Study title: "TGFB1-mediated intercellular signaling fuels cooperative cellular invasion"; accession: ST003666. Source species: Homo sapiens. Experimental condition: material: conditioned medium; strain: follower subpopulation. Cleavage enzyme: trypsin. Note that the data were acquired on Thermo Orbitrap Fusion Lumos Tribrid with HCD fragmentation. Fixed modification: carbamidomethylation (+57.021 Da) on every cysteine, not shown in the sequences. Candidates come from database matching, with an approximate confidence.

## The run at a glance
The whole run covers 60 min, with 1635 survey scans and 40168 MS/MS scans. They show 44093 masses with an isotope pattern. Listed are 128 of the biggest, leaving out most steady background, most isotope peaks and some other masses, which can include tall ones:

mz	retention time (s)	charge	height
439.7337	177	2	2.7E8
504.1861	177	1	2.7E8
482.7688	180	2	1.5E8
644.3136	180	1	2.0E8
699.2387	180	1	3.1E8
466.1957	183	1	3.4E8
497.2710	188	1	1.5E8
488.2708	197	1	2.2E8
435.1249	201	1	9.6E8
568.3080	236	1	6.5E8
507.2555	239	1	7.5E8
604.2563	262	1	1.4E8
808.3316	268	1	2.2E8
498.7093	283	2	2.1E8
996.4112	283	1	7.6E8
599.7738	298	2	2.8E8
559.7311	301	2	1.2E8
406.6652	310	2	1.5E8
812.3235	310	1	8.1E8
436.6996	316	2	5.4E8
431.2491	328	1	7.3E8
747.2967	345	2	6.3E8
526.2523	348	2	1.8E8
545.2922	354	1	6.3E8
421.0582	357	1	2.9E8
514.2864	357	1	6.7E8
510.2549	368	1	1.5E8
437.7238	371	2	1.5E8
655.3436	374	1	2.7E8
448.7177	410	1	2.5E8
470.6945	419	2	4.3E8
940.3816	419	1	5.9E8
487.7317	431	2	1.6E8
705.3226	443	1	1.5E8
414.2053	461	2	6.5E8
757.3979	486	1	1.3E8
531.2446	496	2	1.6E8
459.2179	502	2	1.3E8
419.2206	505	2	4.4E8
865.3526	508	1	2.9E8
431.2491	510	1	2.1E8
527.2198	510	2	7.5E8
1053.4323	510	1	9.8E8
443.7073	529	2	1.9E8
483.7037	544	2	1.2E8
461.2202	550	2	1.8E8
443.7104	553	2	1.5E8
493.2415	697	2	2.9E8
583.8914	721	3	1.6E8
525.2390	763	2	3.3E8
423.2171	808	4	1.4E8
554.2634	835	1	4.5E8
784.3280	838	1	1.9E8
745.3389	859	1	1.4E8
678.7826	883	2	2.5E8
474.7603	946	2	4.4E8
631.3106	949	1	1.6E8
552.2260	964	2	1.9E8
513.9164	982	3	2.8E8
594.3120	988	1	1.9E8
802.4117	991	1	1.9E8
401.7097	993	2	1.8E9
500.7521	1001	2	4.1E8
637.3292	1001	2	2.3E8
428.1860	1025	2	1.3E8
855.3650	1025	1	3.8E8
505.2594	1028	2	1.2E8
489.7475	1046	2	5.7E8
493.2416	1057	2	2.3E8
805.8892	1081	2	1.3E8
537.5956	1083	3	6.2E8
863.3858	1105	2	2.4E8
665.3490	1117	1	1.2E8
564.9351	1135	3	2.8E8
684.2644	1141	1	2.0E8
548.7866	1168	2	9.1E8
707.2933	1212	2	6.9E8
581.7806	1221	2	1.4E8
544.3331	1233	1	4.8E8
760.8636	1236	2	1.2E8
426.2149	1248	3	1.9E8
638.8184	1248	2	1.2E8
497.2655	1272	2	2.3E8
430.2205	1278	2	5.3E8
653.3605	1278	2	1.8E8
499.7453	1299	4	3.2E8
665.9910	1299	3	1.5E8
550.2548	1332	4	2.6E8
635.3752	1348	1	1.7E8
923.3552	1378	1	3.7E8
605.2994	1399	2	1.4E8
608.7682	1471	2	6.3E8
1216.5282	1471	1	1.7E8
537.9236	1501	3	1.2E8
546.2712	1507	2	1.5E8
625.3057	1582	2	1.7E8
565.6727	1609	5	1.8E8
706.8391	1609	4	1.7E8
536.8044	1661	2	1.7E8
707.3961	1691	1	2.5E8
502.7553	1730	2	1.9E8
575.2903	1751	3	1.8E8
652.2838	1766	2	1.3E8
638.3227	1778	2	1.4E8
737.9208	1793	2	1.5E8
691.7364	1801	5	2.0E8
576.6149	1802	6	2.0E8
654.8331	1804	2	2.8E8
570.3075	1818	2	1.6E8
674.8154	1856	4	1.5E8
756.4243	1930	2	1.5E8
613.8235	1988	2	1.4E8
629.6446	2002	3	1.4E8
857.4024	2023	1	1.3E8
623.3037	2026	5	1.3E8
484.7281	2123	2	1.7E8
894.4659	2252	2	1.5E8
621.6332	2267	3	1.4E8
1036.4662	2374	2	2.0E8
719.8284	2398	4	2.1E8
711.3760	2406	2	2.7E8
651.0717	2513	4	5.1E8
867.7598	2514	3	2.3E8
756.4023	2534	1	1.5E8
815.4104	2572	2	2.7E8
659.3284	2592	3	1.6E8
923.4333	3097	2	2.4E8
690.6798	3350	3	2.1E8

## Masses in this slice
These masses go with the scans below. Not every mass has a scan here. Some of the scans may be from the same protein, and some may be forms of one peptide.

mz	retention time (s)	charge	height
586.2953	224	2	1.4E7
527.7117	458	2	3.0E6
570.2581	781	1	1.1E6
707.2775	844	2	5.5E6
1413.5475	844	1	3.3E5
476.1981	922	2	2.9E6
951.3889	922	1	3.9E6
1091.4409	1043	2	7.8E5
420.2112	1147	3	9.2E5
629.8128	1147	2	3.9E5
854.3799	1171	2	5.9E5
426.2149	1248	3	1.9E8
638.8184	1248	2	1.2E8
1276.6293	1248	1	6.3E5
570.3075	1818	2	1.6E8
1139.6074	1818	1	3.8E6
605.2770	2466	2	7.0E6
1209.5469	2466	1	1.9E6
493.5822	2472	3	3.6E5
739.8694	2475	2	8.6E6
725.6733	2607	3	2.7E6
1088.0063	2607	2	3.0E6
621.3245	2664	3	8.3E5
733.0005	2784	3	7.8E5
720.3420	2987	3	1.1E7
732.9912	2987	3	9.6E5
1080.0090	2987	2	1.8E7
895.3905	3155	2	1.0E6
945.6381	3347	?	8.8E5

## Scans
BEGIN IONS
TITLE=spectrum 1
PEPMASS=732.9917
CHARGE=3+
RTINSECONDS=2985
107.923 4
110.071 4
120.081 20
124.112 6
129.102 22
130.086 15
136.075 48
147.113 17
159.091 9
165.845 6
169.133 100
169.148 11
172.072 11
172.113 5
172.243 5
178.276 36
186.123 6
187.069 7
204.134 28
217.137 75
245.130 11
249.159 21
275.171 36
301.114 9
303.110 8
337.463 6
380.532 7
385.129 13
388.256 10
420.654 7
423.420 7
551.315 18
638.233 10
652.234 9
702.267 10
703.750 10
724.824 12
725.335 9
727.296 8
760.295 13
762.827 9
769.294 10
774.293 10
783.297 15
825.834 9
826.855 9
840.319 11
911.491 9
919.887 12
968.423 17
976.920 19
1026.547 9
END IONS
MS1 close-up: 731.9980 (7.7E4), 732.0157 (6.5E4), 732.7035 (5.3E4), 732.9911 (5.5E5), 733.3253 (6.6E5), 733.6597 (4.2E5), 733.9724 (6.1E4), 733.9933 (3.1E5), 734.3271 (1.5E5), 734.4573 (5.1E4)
Possible sequences:
1. IMNGEADAMSLDGGFVYIAGK and a calcium ion in place of two protons (+37.947 Da), position not fixed by the fragments 40%
2. anything else 60%
Explained peaks: 120.081 = imm F, 129.102 = y1-18, 130.086 = y1-17, 136.075 = imm Y, 147.113 = y1, 172.072 = int NG, 186.123 = y2-18, 187.069 = int GE, 204.134 = y2, 217.137 = a2, 245.130 = b2, 275.171 = y3, 301.114 = int NGE, 303.110 = int MNG, 388.256 = y4, 551.315 = y5, 826.855 = y16(2+), 911.491 = y9, 919.887 = y18(2+), 968.423 = y19-17(2+), 976.920 = y19(2+)

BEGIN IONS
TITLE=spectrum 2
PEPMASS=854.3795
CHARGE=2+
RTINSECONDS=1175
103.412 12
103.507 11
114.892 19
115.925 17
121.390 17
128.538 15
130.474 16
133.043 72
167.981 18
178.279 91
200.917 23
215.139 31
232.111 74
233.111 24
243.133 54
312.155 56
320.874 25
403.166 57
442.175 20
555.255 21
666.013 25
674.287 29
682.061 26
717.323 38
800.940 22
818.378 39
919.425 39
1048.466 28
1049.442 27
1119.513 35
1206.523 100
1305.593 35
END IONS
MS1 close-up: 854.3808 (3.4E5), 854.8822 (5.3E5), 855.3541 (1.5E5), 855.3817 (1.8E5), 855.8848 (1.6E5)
Possible sequences:
1. IECVSAETTED[Dehydrated]CIAK 75%
2. IECVSAETTE[Dehydrated]DCIAK 10%
3. IECVSAETT[Dehydrated]EDCIAK 5%
Positional isomers that this scan does not fully resolve.
Explained peaks, assuming the first: 133.043 = imm C(cam), 215.139 = a2, 243.133 = b2, 403.166 = b3, 442.175 = int D[Dehydrated]CIA, 717.323 = y6, 818.378 = y7, 919.425 = y8, 1048.466 = y9, 1119.513 = y10, 1206.523 = y11, 1305.593 = y12

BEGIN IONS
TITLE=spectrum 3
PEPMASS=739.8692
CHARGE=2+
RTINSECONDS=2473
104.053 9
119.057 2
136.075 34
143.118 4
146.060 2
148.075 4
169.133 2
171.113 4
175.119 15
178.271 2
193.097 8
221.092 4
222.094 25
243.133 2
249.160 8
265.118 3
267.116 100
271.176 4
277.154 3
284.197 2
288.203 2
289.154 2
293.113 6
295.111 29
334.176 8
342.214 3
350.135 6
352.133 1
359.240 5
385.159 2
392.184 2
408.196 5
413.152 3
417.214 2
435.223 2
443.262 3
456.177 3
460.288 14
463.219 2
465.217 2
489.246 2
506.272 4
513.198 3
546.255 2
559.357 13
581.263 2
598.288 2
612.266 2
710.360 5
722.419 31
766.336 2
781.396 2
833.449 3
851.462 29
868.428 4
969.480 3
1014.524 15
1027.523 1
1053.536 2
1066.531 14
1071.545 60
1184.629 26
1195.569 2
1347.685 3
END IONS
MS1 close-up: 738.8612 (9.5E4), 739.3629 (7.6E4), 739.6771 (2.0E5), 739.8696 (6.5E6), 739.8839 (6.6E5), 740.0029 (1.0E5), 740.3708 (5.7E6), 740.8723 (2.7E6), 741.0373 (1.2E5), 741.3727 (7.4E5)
Possible sequences:
1. MYLGYEYVTAIR 99%
Explained peaks: 104.053 = imm M, 136.075 = imm Y, 143.118 = int LG-28, 171.113 = int LG, 175.119 = y1, 193.097 = int GY-28, 221.092 = int GY, 249.160 = int YL-28, 265.118 = int YE-28, 267.116 = a2, 271.176 = y2-17, 277.154 = int YL, 288.203 = y2, 293.113 = int YE, 295.111 = b2, 334.176 = int YLG, 342.214 = y3-17, 350.135 = int GYE, 359.240 = y3, 392.184 = int EYV, 408.196 = b3, 435.223 = int YVTA, 443.262 = y4-17, 456.177 = int YEY, 460.288 = y4, 463.219 = int LGYE, 465.217 = b4, 513.198 = int GYEY, 559.357 = y5, 722.419 = y6, 833.449 = y7-18, 851.462 = y7, 1014.524 = y8, 1053.536 = y9-18, 1071.545 = y9, 1184.629 = y10, 1347.685 = y11

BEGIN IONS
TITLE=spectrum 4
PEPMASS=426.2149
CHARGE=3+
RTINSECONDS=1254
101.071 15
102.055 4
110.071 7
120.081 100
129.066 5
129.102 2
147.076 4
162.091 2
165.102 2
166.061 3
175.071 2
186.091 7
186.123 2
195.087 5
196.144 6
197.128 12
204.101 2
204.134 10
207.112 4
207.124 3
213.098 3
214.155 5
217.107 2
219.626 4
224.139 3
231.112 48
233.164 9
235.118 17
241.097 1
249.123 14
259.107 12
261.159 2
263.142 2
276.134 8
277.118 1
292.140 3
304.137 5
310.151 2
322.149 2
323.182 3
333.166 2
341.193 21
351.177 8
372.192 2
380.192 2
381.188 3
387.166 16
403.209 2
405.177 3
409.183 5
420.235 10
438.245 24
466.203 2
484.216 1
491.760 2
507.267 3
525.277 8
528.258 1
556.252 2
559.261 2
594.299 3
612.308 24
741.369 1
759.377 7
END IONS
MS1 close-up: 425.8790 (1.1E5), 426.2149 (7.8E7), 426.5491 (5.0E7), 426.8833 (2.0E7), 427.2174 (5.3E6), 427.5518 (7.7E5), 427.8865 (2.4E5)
Possible sequences:
1. EFQLFSSPHGK 99%
Explained peaks: 101.071 = imm Q, 102.055 = a1, 110.071 = imm H, 120.081 = imm F, 129.102 = y1-18, 147.076 = int SS-28, 175.071 = int SS, 186.123 = y2-18, 195.087 = int HG, 204.134 = y2, 207.124 = int PH-28, 219.626 = y4(2+), 233.164 = int LF-28, 235.118 = int PH, 249.123 = a2, 259.107 = b2-18, 261.159 = int LF, 263.142 = y5(2+), 276.134 = int FQ, 277.118 = b2, 292.140 = int PHG, 322.149 = int SPH, 323.182 = y3-18, 341.193 = y3, 380.192 = y7(2+), 387.166 = b3-18, 405.177 = b3, 409.183 = int SSPH, 420.235 = y4-18, 438.245 = y4, 491.760 = y9-18(2+), 507.267 = y5-18, 525.277 = y5, 594.299 = y6-18, 612.308 = y6, 741.369 = y7-18, 759.377 = y7

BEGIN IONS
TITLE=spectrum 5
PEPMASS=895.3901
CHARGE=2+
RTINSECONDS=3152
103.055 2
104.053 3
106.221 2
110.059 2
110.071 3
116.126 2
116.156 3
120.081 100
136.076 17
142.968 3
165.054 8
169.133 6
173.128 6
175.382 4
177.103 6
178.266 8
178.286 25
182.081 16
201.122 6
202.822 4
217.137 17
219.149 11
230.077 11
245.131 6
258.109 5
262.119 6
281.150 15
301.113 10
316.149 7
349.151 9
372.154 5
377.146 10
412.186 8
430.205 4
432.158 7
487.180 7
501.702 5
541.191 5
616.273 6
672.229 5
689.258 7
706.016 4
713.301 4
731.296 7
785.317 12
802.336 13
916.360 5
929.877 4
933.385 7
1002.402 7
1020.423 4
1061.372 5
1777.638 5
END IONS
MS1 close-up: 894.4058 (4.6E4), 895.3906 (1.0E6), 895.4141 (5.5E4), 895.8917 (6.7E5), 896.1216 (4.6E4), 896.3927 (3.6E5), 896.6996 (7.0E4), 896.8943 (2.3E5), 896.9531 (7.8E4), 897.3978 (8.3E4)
Possible sequences:
1. IMNGEADAMSLDGGFVY 99%
Explained peaks: 104.053 = imm M, 120.081 = imm F, 136.076 = imm Y, 173.128 = int SL-28, 182.081 = y1, 201.122 = int SL, 217.137 = a2, 230.077 = int DGG, 245.131 = b2, 258.109 = int GEA, 262.119 = int GGF, 281.150 = y2, 301.113 = int NGE, 316.149 = int SLD, 377.146 = int DGGF, 616.273 = b6, 713.301 = b7-18, 731.296 = b7, 785.317 = b8-17, 802.336 = b8, 916.360 = b9-17, 933.385 = b9, 1002.402 = b10-18, 1020.423 = b10

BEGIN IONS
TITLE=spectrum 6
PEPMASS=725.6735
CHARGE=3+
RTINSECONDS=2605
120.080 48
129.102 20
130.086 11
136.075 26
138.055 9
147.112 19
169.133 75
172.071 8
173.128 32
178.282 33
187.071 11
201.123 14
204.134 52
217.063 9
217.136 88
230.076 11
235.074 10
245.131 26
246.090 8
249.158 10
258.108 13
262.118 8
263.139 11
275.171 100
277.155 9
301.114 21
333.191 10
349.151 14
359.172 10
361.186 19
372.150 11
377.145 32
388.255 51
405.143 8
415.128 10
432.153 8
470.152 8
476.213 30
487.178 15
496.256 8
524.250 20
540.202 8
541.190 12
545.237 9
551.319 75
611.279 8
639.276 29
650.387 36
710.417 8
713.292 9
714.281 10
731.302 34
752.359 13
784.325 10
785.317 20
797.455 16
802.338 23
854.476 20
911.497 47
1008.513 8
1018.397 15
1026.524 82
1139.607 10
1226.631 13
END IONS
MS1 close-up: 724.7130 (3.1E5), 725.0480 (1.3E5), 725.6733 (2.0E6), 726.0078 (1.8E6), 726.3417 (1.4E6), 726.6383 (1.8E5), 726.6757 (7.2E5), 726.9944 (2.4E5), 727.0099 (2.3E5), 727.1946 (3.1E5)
Against scan 5, this peptide measures about 385.23 Da heavier. Shared peaks include that scan's b2, b7 and b8.
Possible sequences:
1. IMNGEADAM[Oxidation]SLDGGFVYIAGK 99%
Explained peaks: 120.080 = imm F, 129.102 = y1-18, 130.086 = y1-17, 136.075 = imm Y, 147.112 = y1, 172.071 = int NG, 173.128 = int SL-28, 187.071 = int GE, 201.123 = int SL, 204.134 = y2, 217.063 = int M[Oxidation]S-18, 217.136 = a2, 230.076 = int DGG, 235.074 = int M[Oxidation]S, 245.131 = b2, 246.090 = int MN, 249.158 = int YI-28, 258.108 = int GEA, 262.118 = int GGF, 263.139 = int VY, 275.171 = y3, 277.155 = int YI, 301.114 = int NGE, 359.172 = b3, 361.186 = int GGFV, 372.150 = int NGEA, 377.145 = int DGGF, 388.255 = y4, 405.143 = int ADAM[Oxidation], 432.153 = int MNGE, 545.237 = b5, 551.319 = y5, 650.387 = y6, 713.292 = b7-18, 714.281 = b7-17, 731.302 = b7, 784.325 = b8-18, 785.317 = b8-17, 797.455 = y7, 802.338 = b8, 854.476 = y8, 911.497 = y9, 1008.513 = y10-18, 1018.397 = b10-18, 1026.524 = y10, 1139.607 = y11, 1226.631 = y12

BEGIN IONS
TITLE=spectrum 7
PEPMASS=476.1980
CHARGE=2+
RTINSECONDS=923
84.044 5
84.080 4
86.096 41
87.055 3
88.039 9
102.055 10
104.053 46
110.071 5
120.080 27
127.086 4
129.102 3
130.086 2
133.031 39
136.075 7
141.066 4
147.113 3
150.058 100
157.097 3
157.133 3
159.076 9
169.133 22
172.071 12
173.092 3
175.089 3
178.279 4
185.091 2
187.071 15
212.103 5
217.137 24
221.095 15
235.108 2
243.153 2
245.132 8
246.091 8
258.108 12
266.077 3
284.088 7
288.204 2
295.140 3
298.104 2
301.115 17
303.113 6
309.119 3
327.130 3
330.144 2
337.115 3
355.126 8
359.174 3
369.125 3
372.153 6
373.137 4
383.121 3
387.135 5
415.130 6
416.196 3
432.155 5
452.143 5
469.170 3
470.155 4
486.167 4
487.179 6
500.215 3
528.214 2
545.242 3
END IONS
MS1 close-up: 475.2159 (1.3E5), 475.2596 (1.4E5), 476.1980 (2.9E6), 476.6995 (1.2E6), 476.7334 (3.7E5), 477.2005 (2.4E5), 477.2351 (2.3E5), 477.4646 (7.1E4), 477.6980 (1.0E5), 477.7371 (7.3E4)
Compared with scan 6, the neutral mass is about 1223.62 Da lighter. Shared peaks include that scan's b2, b3 and b5.
Possible sequences:
1. IMNGEADAM 99%
Explained peaks: 84.044 = imm E-18, 86.096 = imm L/I, 87.055 = imm N, 88.039 = imm D, 102.055 = imm E, 104.053 = imm M, 150.058 = y1, 159.076 = int GE-28, 172.071 = int NG, 187.071 = int GE, 217.137 = a2, 221.095 = y2, 245.132 = b2, 246.091 = int MN, 258.108 = int GEA, 301.115 = int NGE, 303.113 = int MNG, 359.174 = b3, 372.153 = int NGEA, 373.137 = int GEAD, 416.196 = b4, 432.155 = int MNGE, 528.214 = b5-17, 545.242 = b5

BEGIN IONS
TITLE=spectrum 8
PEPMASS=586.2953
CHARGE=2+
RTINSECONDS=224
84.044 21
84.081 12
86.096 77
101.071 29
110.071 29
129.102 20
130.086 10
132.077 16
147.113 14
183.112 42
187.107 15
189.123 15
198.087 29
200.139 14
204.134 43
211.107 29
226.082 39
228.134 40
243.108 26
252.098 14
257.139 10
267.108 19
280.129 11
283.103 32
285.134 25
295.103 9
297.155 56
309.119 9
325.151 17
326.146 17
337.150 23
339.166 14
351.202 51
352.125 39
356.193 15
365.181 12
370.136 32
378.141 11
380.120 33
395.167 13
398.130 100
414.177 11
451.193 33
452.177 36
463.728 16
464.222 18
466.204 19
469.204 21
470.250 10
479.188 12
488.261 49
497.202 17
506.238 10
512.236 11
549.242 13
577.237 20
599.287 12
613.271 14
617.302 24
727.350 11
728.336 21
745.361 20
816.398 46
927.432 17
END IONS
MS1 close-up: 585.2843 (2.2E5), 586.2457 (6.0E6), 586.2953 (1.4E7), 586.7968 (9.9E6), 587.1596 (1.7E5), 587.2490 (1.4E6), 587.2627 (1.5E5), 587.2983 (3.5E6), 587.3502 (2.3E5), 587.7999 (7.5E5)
Possible sequences:
1. LNQAQEHFGK 99%
Explained peaks: 84.044 = imm E-18, 84.081 = imm K-17, 86.096 = imm L/I, 101.071 = imm Q, 110.071 = imm H, 129.102 = y1-18, 130.086 = y1-17, 147.113 = y1, 187.107 = y2-17, 200.139 = a2, 204.134 = y2, 211.107 = b2-17, 228.134 = b2, 339.166 = b3-17, 351.202 = y3, 356.193 = b3, 395.167 = int QEH, 414.177 = int EHF, 463.728 = y8-18(2+), 464.222 = y8-17(2+), 466.204 = int AQEH, 470.250 = y4-18, 488.261 = y4, 599.287 = y5-18, 617.302 = y5, 727.350 = y6-18, 728.336 = y6-17, 745.361 = y6, 816.398 = y7, 927.432 = y8-17

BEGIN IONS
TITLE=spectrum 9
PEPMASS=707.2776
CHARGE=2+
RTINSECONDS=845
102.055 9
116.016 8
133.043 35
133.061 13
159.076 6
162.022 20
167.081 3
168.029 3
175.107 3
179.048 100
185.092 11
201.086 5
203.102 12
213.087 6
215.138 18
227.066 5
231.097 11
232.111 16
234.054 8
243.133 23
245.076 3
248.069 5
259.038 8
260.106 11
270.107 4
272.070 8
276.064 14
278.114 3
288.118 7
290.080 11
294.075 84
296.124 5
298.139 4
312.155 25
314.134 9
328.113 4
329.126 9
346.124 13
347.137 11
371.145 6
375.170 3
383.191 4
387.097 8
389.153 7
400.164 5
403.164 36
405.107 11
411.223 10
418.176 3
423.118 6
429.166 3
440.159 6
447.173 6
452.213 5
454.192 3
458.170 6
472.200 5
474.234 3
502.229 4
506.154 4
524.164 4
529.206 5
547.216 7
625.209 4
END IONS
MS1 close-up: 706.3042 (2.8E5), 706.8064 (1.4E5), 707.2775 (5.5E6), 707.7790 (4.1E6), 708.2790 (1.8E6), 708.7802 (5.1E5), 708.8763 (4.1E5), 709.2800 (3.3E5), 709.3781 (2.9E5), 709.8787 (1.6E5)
Possible sequences:
1. IECVSAETTEDC 99%
Explained peaks: 102.055 = imm E, 133.043 = imm C(cam), 159.076 = int SA, 175.107 = int TT-28, 179.048 = y1, 185.092 = int TT-18, 201.086 = int AE, 203.102 = int TT, 213.087 = int ET-18, 215.138 = a2, 227.066 = int ED-18, 231.097 = int ET, 232.111 = int CV-28, 243.133 = b2, 245.076 = int ED, 260.106 = int CV, 270.107 = int SAE-18, 272.070 = int EC-18, 276.064 = y2-18, 288.118 = int SAE, 290.080 = int EC, 294.075 = y2, 328.113 = int TED-18, 329.126 = int CVS-18, 346.124 = int TED, 347.137 = int CVS, 375.170 = a3, 403.164 = b3, 405.107 = y3-18, 418.176 = int CVSA, 423.118 = y3, 447.173 = int TTED, 474.234 = a4, 502.229 = b4, 506.154 = y4-18, 524.164 = y4, 625.209 = y5

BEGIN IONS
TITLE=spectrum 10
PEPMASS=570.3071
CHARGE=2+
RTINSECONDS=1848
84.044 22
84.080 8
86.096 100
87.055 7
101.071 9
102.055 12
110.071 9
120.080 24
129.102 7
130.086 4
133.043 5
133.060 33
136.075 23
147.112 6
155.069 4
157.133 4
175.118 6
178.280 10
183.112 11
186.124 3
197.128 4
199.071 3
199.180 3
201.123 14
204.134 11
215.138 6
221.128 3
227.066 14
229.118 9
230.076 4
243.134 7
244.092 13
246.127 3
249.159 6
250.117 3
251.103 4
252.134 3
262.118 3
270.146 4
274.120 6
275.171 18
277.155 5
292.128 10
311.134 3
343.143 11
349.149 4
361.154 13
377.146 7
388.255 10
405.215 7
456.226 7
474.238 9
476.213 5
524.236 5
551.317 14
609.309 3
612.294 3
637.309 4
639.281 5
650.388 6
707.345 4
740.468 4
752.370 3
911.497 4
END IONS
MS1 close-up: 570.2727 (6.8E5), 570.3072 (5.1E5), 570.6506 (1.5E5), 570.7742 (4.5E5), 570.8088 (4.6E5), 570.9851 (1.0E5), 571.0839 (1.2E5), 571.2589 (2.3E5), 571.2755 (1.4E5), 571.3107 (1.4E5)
Against scan 6, this peptide measures about 1035.40 Da lighter. Shared peaks include scan 6's y1, y2, y3, y4, y5, y6 and y9.
Possible sequences:
1. LDGGFVYIAGK 99%
Explained peaks: 84.080 = imm K-17, 86.096 = imm L/I, 120.080 = imm F, 129.102 = y1-18, 130.086 = y1-17, 136.075 = imm Y, 147.112 = y1, 186.124 = y2-18, 201.123 = a2, 204.134 = y2, 229.118 = b2, 230.076 = int DGG, 249.159 = int YI-28, 262.118 = int GGF, 275.171 = y3, 277.155 = int YI, 377.146 = int DGGF, 388.255 = y4, 405.215 = int YIAG, 551.317 = y5, 650.388 = y6, 911.497 = y9

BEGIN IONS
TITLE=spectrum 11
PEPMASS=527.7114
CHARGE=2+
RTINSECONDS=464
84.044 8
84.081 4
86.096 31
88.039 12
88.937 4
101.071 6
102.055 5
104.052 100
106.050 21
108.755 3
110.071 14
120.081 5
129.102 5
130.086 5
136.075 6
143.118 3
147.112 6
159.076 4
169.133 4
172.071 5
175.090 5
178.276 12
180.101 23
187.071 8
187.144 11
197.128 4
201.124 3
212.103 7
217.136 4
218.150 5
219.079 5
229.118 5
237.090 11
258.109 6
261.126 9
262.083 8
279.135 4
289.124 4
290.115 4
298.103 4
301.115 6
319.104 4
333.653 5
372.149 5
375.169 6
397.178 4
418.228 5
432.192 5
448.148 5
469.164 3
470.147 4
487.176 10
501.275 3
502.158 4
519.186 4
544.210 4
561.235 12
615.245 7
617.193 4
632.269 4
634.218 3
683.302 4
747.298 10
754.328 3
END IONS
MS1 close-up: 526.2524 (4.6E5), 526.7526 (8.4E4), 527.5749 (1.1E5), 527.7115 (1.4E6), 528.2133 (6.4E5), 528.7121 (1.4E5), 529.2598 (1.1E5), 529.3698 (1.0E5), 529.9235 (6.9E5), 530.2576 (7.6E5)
Possible sequences:
1. IM[Oxidation]NGEADAMS 99%
Explained peaks: 84.044 = imm E-18, 86.096 = imm L/I, 88.039 = y1-18, 102.055 = imm E, 104.052 = imm M, 106.050 = y1, 159.076 = int GE-28, 172.071 = int NG, 187.071 = int GE, 197.128 = b2-64, 219.079 = y2-18, 237.090 = y2, 258.109 = int GEA, 261.126 = b2, 262.083 = int M[Oxidation]N, 290.115 = y3-18, 301.115 = int NGE, 319.104 = int M[Oxidation]NG, 372.149 = int NGEA, 375.169 = b3, 432.192 = b4, 448.148 = int M[Oxidation]NGE, 544.210 = b5-17, 561.235 = b5, 615.245 = b6-17, 632.269 = b6, 683.302 = b7-64, 747.298 = b7

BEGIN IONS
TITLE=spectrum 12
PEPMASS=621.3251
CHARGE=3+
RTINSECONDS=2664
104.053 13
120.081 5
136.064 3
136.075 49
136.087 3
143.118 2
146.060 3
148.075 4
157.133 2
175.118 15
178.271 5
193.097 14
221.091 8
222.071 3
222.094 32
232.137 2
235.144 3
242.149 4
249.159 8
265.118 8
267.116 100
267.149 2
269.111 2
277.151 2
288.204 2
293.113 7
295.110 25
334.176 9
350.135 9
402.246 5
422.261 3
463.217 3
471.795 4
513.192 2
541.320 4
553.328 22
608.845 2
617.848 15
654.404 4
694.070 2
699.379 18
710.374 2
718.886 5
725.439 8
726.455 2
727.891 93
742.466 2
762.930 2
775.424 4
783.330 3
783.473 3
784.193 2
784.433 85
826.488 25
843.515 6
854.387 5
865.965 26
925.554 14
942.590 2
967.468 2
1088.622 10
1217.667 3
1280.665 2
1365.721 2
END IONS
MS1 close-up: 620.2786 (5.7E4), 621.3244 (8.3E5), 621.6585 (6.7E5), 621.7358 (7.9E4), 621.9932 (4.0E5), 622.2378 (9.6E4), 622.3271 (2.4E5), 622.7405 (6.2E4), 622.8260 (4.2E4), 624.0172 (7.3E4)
Against scan 3, the neutral mass is about 383.23 Da heavier. Shared peaks include scan 3's b2, y1 and y2. Moved by the same mass: that scan's y3 to 742.466 (y6 here), y4 to 843.515 (y7 here), y5 to 942.590 (y8 here).
Possible sequences:
1. MYLGYEYVTAIRNLR 99%
Explained peaks: 104.053 = imm M, 136.075 = imm Y, 175.118 = y1, 193.097 = int GY-28, 221.091 = int GY, 265.118 = int YE-28, 267.116 = a2, 288.204 = y2, 293.113 = int YE, 295.110 = b2, 334.176 = int YLG, 350.135 = int GYE, 402.246 = y3, 422.261 = y7(2+), 463.217 = int LGYE, 471.795 = y8(2+), 541.320 = y4-17, 553.328 = y9(2+), 608.845 = y10-18(2+), 617.848 = y10(2+), 654.404 = y5-17, 699.379 = y11(2+), 718.886 = y12-18(2+), 725.439 = y6-17, 727.891 = y12(2+), 742.466 = y6, 775.424 = y13-18(2+), 784.433 = y13(2+), 826.488 = y7-17, 843.515 = y7, 865.965 = y14(2+), 925.554 = y8-17, 942.590 = y8, 1088.622 = y9-17, 1217.667 = y10-17

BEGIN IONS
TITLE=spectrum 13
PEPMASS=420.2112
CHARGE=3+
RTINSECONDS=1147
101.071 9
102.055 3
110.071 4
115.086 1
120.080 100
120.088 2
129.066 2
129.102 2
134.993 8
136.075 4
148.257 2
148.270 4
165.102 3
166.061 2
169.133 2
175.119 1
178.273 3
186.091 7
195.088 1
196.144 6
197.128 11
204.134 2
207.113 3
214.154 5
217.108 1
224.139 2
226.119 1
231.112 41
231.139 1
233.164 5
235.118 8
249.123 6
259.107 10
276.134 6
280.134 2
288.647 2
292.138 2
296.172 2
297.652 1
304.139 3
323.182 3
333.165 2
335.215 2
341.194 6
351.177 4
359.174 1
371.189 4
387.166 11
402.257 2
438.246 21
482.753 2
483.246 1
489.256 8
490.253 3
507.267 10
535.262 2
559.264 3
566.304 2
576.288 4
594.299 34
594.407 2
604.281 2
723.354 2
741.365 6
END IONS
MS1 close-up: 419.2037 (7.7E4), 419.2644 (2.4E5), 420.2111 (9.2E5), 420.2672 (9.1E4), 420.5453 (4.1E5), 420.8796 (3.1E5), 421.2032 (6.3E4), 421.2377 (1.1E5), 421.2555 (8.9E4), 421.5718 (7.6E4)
Relative to scan 4, this peptide measures about 18.01 Da lighter. Shared peaks include scan 4's y2, y3 and y4. Moved by the same mass, divided by the ion's charge: scan 4's y5 to 507.267, y6 to 594.299, y7 to 741.365, y7(2+) to 371.189.
Possible sequences:
1. EFQLFSS[Dehydrated]PHGK 90%
Explained peaks: 101.071 = imm Q, 102.055 = a1, 110.071 = imm H, 120.080 = imm F, 129.102 = y1-18, 195.088 = int HG, 204.134 = y2, 235.118 = int PH, 249.123 = a2, 259.107 = b2-18, 276.134 = int FQ, 288.647 = y6-18(2+), 292.138 = int PHG, 297.652 = y6(2+), 304.139 = int S[Dehydrated]PH, 323.182 = y3-18, 341.194 = y3, 371.189 = y7(2+), 387.166 = b3-18, 438.246 = y4, 482.753 = y9-18(2+), 483.246 = y9-17(2+), 489.256 = y5-18, 507.267 = y5, 576.288 = y6-18, 594.299 = y6, 723.354 = y7-18, 741.365 = y7

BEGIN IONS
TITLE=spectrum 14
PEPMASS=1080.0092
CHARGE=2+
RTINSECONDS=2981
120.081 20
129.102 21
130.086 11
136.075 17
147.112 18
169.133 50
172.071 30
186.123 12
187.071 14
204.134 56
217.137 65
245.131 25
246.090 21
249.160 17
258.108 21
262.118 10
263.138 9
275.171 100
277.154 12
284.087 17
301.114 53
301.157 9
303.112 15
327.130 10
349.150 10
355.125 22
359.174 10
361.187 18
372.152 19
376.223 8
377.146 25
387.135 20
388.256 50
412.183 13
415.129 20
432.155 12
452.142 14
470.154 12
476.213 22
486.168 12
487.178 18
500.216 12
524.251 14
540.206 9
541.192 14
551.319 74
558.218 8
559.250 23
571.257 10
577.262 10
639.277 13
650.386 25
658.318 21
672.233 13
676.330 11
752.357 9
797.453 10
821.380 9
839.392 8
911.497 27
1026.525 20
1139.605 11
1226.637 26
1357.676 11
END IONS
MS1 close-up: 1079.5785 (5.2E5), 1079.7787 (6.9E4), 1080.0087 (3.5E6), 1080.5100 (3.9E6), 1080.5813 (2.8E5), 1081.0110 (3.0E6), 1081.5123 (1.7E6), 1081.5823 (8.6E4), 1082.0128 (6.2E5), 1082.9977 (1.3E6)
Compared with scan 6, this peptide measures about 15.99 Da lighter. Shared peaks include scan 6's y4, y5, y6, y7, y9, y10, y11 and y12.
Possible sequences:
1. IMNGEADAMSLDGGFVYIAGK 99%
Explained peaks: 120.081 = imm F, 129.102 = y1-18, 130.086 = y1-17, 136.075 = imm Y, 147.112 = y1, 172.071 = int NG, 186.123 = y2-18, 187.071 = int GE, 204.134 = y2, 217.137 = a2, 245.131 = b2, 246.090 = int MN, 249.160 = int YI-28, 258.108 = int GEA, 262.118 = int GGF, 263.138 = int VY, 275.171 = y3, 277.154 = int YI, 301.114 = int NGE, 303.112 = int MNG, 359.174 = b3, 361.187 = int GGFV, 372.152 = int NGEA, 376.223 = int VYI, 377.146 = int DGGF, 388.256 = y4, 432.155 = int MNGE, 551.319 = y5, 650.386 = y6, 797.453 = y7, 911.497 = y9, 1026.525 = y10, 1139.605 = y11, 1226.637 = y12, 1357.676 = y13

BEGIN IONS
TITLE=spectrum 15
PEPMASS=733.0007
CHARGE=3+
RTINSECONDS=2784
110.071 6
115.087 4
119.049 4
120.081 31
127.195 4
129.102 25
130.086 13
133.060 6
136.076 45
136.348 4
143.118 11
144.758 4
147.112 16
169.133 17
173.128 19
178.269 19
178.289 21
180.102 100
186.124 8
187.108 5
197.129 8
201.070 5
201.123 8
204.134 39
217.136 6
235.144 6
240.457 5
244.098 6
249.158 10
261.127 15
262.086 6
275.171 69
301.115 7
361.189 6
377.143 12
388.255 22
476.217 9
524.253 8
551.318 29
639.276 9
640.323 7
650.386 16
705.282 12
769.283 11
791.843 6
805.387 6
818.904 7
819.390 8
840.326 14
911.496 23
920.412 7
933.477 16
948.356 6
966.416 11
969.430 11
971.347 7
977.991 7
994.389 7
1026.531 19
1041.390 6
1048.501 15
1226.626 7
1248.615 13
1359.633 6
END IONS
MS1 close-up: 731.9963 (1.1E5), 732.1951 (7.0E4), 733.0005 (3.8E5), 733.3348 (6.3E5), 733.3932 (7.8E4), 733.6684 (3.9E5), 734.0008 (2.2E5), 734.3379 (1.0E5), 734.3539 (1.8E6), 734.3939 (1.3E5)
Against scan 6, this peptide measures about 21.98 Da heavier. Shared peaks include that scan's y2, y3, y4, y5, y6, y9, y10 and y12.
Possible sequences:
1. IM[Oxidation]NGEADAMSLDGGFVYIAGK with a sodium ion in place of a proton (+21.982 Da); the site is not settled 90%
Explained peaks: 120.081 = imm F, 129.102 = y1-18, 130.086 = y1-17, 136.076 = imm Y, 147.112 = y1, 173.128 = int SL-28, 186.124 = y2-18, 187.108 = y2-17, 197.129 = b2-64, 201.123 = int SL, 204.134 = y2, 261.127 = b2, 262.086 = int M[Oxidation]N, 275.171 = y3, 361.189 = int GGFV, 377.143 = int DGGF, 388.255 = y4, 551.318 = y5, 650.386 = y6, 705.282 = b7-64, 769.283 = b7, 840.326 = b8, 911.496 = y9, 971.347 = b9, 994.389 = b10-64, 1026.531 = y10, 1226.626 = y12

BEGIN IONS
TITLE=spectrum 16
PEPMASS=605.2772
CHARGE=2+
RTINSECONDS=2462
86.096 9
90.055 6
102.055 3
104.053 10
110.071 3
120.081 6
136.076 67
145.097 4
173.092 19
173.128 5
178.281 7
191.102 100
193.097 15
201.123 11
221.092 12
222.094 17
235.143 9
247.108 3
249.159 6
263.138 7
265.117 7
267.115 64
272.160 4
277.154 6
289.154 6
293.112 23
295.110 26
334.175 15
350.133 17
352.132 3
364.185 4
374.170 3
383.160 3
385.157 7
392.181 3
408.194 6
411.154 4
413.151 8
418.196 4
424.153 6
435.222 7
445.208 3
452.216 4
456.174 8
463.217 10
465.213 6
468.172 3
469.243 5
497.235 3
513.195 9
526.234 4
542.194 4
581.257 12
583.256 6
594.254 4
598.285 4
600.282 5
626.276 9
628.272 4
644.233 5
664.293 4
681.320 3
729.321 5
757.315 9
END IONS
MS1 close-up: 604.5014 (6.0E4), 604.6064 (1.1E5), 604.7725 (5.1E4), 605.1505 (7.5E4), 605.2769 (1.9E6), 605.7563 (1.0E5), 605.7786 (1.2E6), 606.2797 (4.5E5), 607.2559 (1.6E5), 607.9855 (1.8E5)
Compared with scan 3, this peptide measures about 269.18 Da lighter. Recurring here: scan 3's b2, b3 and b4. Moved by the same mass: scan 3's y3 to 90.055 (y1 here), y4 to 191.102 (y2 here).
Possible sequences:
1. MYLGYEYVTA 99%
Explained peaks: 86.096 = imm L/I, 90.055 = y1, 102.055 = imm E, 104.053 = imm M, 136.076 = imm Y, 173.092 = y2-18, 173.128 = int VT-28, 191.102 = y2, 193.097 = int GY-28, 201.123 = int VT, 221.092 = int GY, 235.143 = int YV-28, 249.159 = int YL-28, 263.138 = int YV, 265.117 = int YE-28, 267.115 = a2, 272.160 = y3-18, 277.154 = int YL, 293.112 = int YE, 295.110 = b2, 334.175 = int YLG, 350.133 = int GYE, 364.185 = int YVT, 374.170 = int EYV-18, 392.181 = int EYV, 408.194 = b3, 435.222 = y4-18, 456.174 = int YEY, 463.217 = int LGYE, 465.213 = b4, 497.235 = int YLGY, 513.195 = int GYEY, 600.282 = a5, 628.272 = b5, 729.321 = a6, 757.315 = b6

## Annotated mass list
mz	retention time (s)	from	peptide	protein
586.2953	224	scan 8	LNQAQEHFGK	TF
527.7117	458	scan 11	IM[Oxidation]NGEADAMS	TF
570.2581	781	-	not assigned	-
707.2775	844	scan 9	IECVSAETTEDC	TF
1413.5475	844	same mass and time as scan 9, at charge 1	IECVSAETTEDC	TF
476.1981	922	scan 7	IMNGEADAM	TF
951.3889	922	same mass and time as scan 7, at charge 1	IMNGEADAM	TF
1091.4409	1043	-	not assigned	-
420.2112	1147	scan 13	EFQLFSS[Dehydrated]PHGK	TF
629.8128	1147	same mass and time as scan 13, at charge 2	EFQLFSS[Dehydrated]PHGK	TF
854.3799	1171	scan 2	IECVSAETTED[Dehydrated]CIAK (site uncertain)	TF
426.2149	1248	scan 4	EFQLFSSPHGK	TF
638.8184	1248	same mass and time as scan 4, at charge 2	EFQLFSSPHGK	TF
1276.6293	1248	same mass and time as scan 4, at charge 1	EFQLFSSPHGK	TF
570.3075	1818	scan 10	LDGGFVYIAGK	TF
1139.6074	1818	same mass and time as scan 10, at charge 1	LDGGFVYIAGK	TF
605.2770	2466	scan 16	MYLGYEYVTA	TF
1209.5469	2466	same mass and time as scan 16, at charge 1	MYLGYEYVTA	TF
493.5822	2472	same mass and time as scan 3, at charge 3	MYLGYEYVTAIR	TF
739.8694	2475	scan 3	MYLGYEYVTAIR	TF
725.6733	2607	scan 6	IMNGEADAM[Oxidation]SLDGGFVYIAGK	TF
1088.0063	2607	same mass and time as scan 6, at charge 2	IMNGEADAM[Oxidation]SLDGGFVYIAGK	TF
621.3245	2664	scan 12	MYLGYEYVTAIRNLR	TF
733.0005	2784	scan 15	IM[Oxidation]NGEADAMSLDGGFVYIAGK with a sodium ion in place of a proton (+21.982 Da) (unlocalised)	TF
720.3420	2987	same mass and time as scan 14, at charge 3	IMNGEADAMSLDGGFVYIAGK	TF
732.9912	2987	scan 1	IMNGEADAMSLDGGFVYIAGK with a calcium ion in place of two protons (+37.947 Da) (unlocalised) (only a guess)	TF, if the peptide is right
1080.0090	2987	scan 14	IMNGEADAMSLDGGFVYIAGK	TF
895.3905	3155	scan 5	IMNGEADAMSLDGGFVY	TF
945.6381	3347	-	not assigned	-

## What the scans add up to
- Scans 2, 3, 4, 5, 6, 7, 8, 9, 10, 11, 12, 13, 14, 15 and 16: 12 peptides of Serotransferrin (TF, P02787). These scans cover residues 286-295, 300-310, 332-346 and 385-420 of its 698 residues. Scan 1 may belong here too.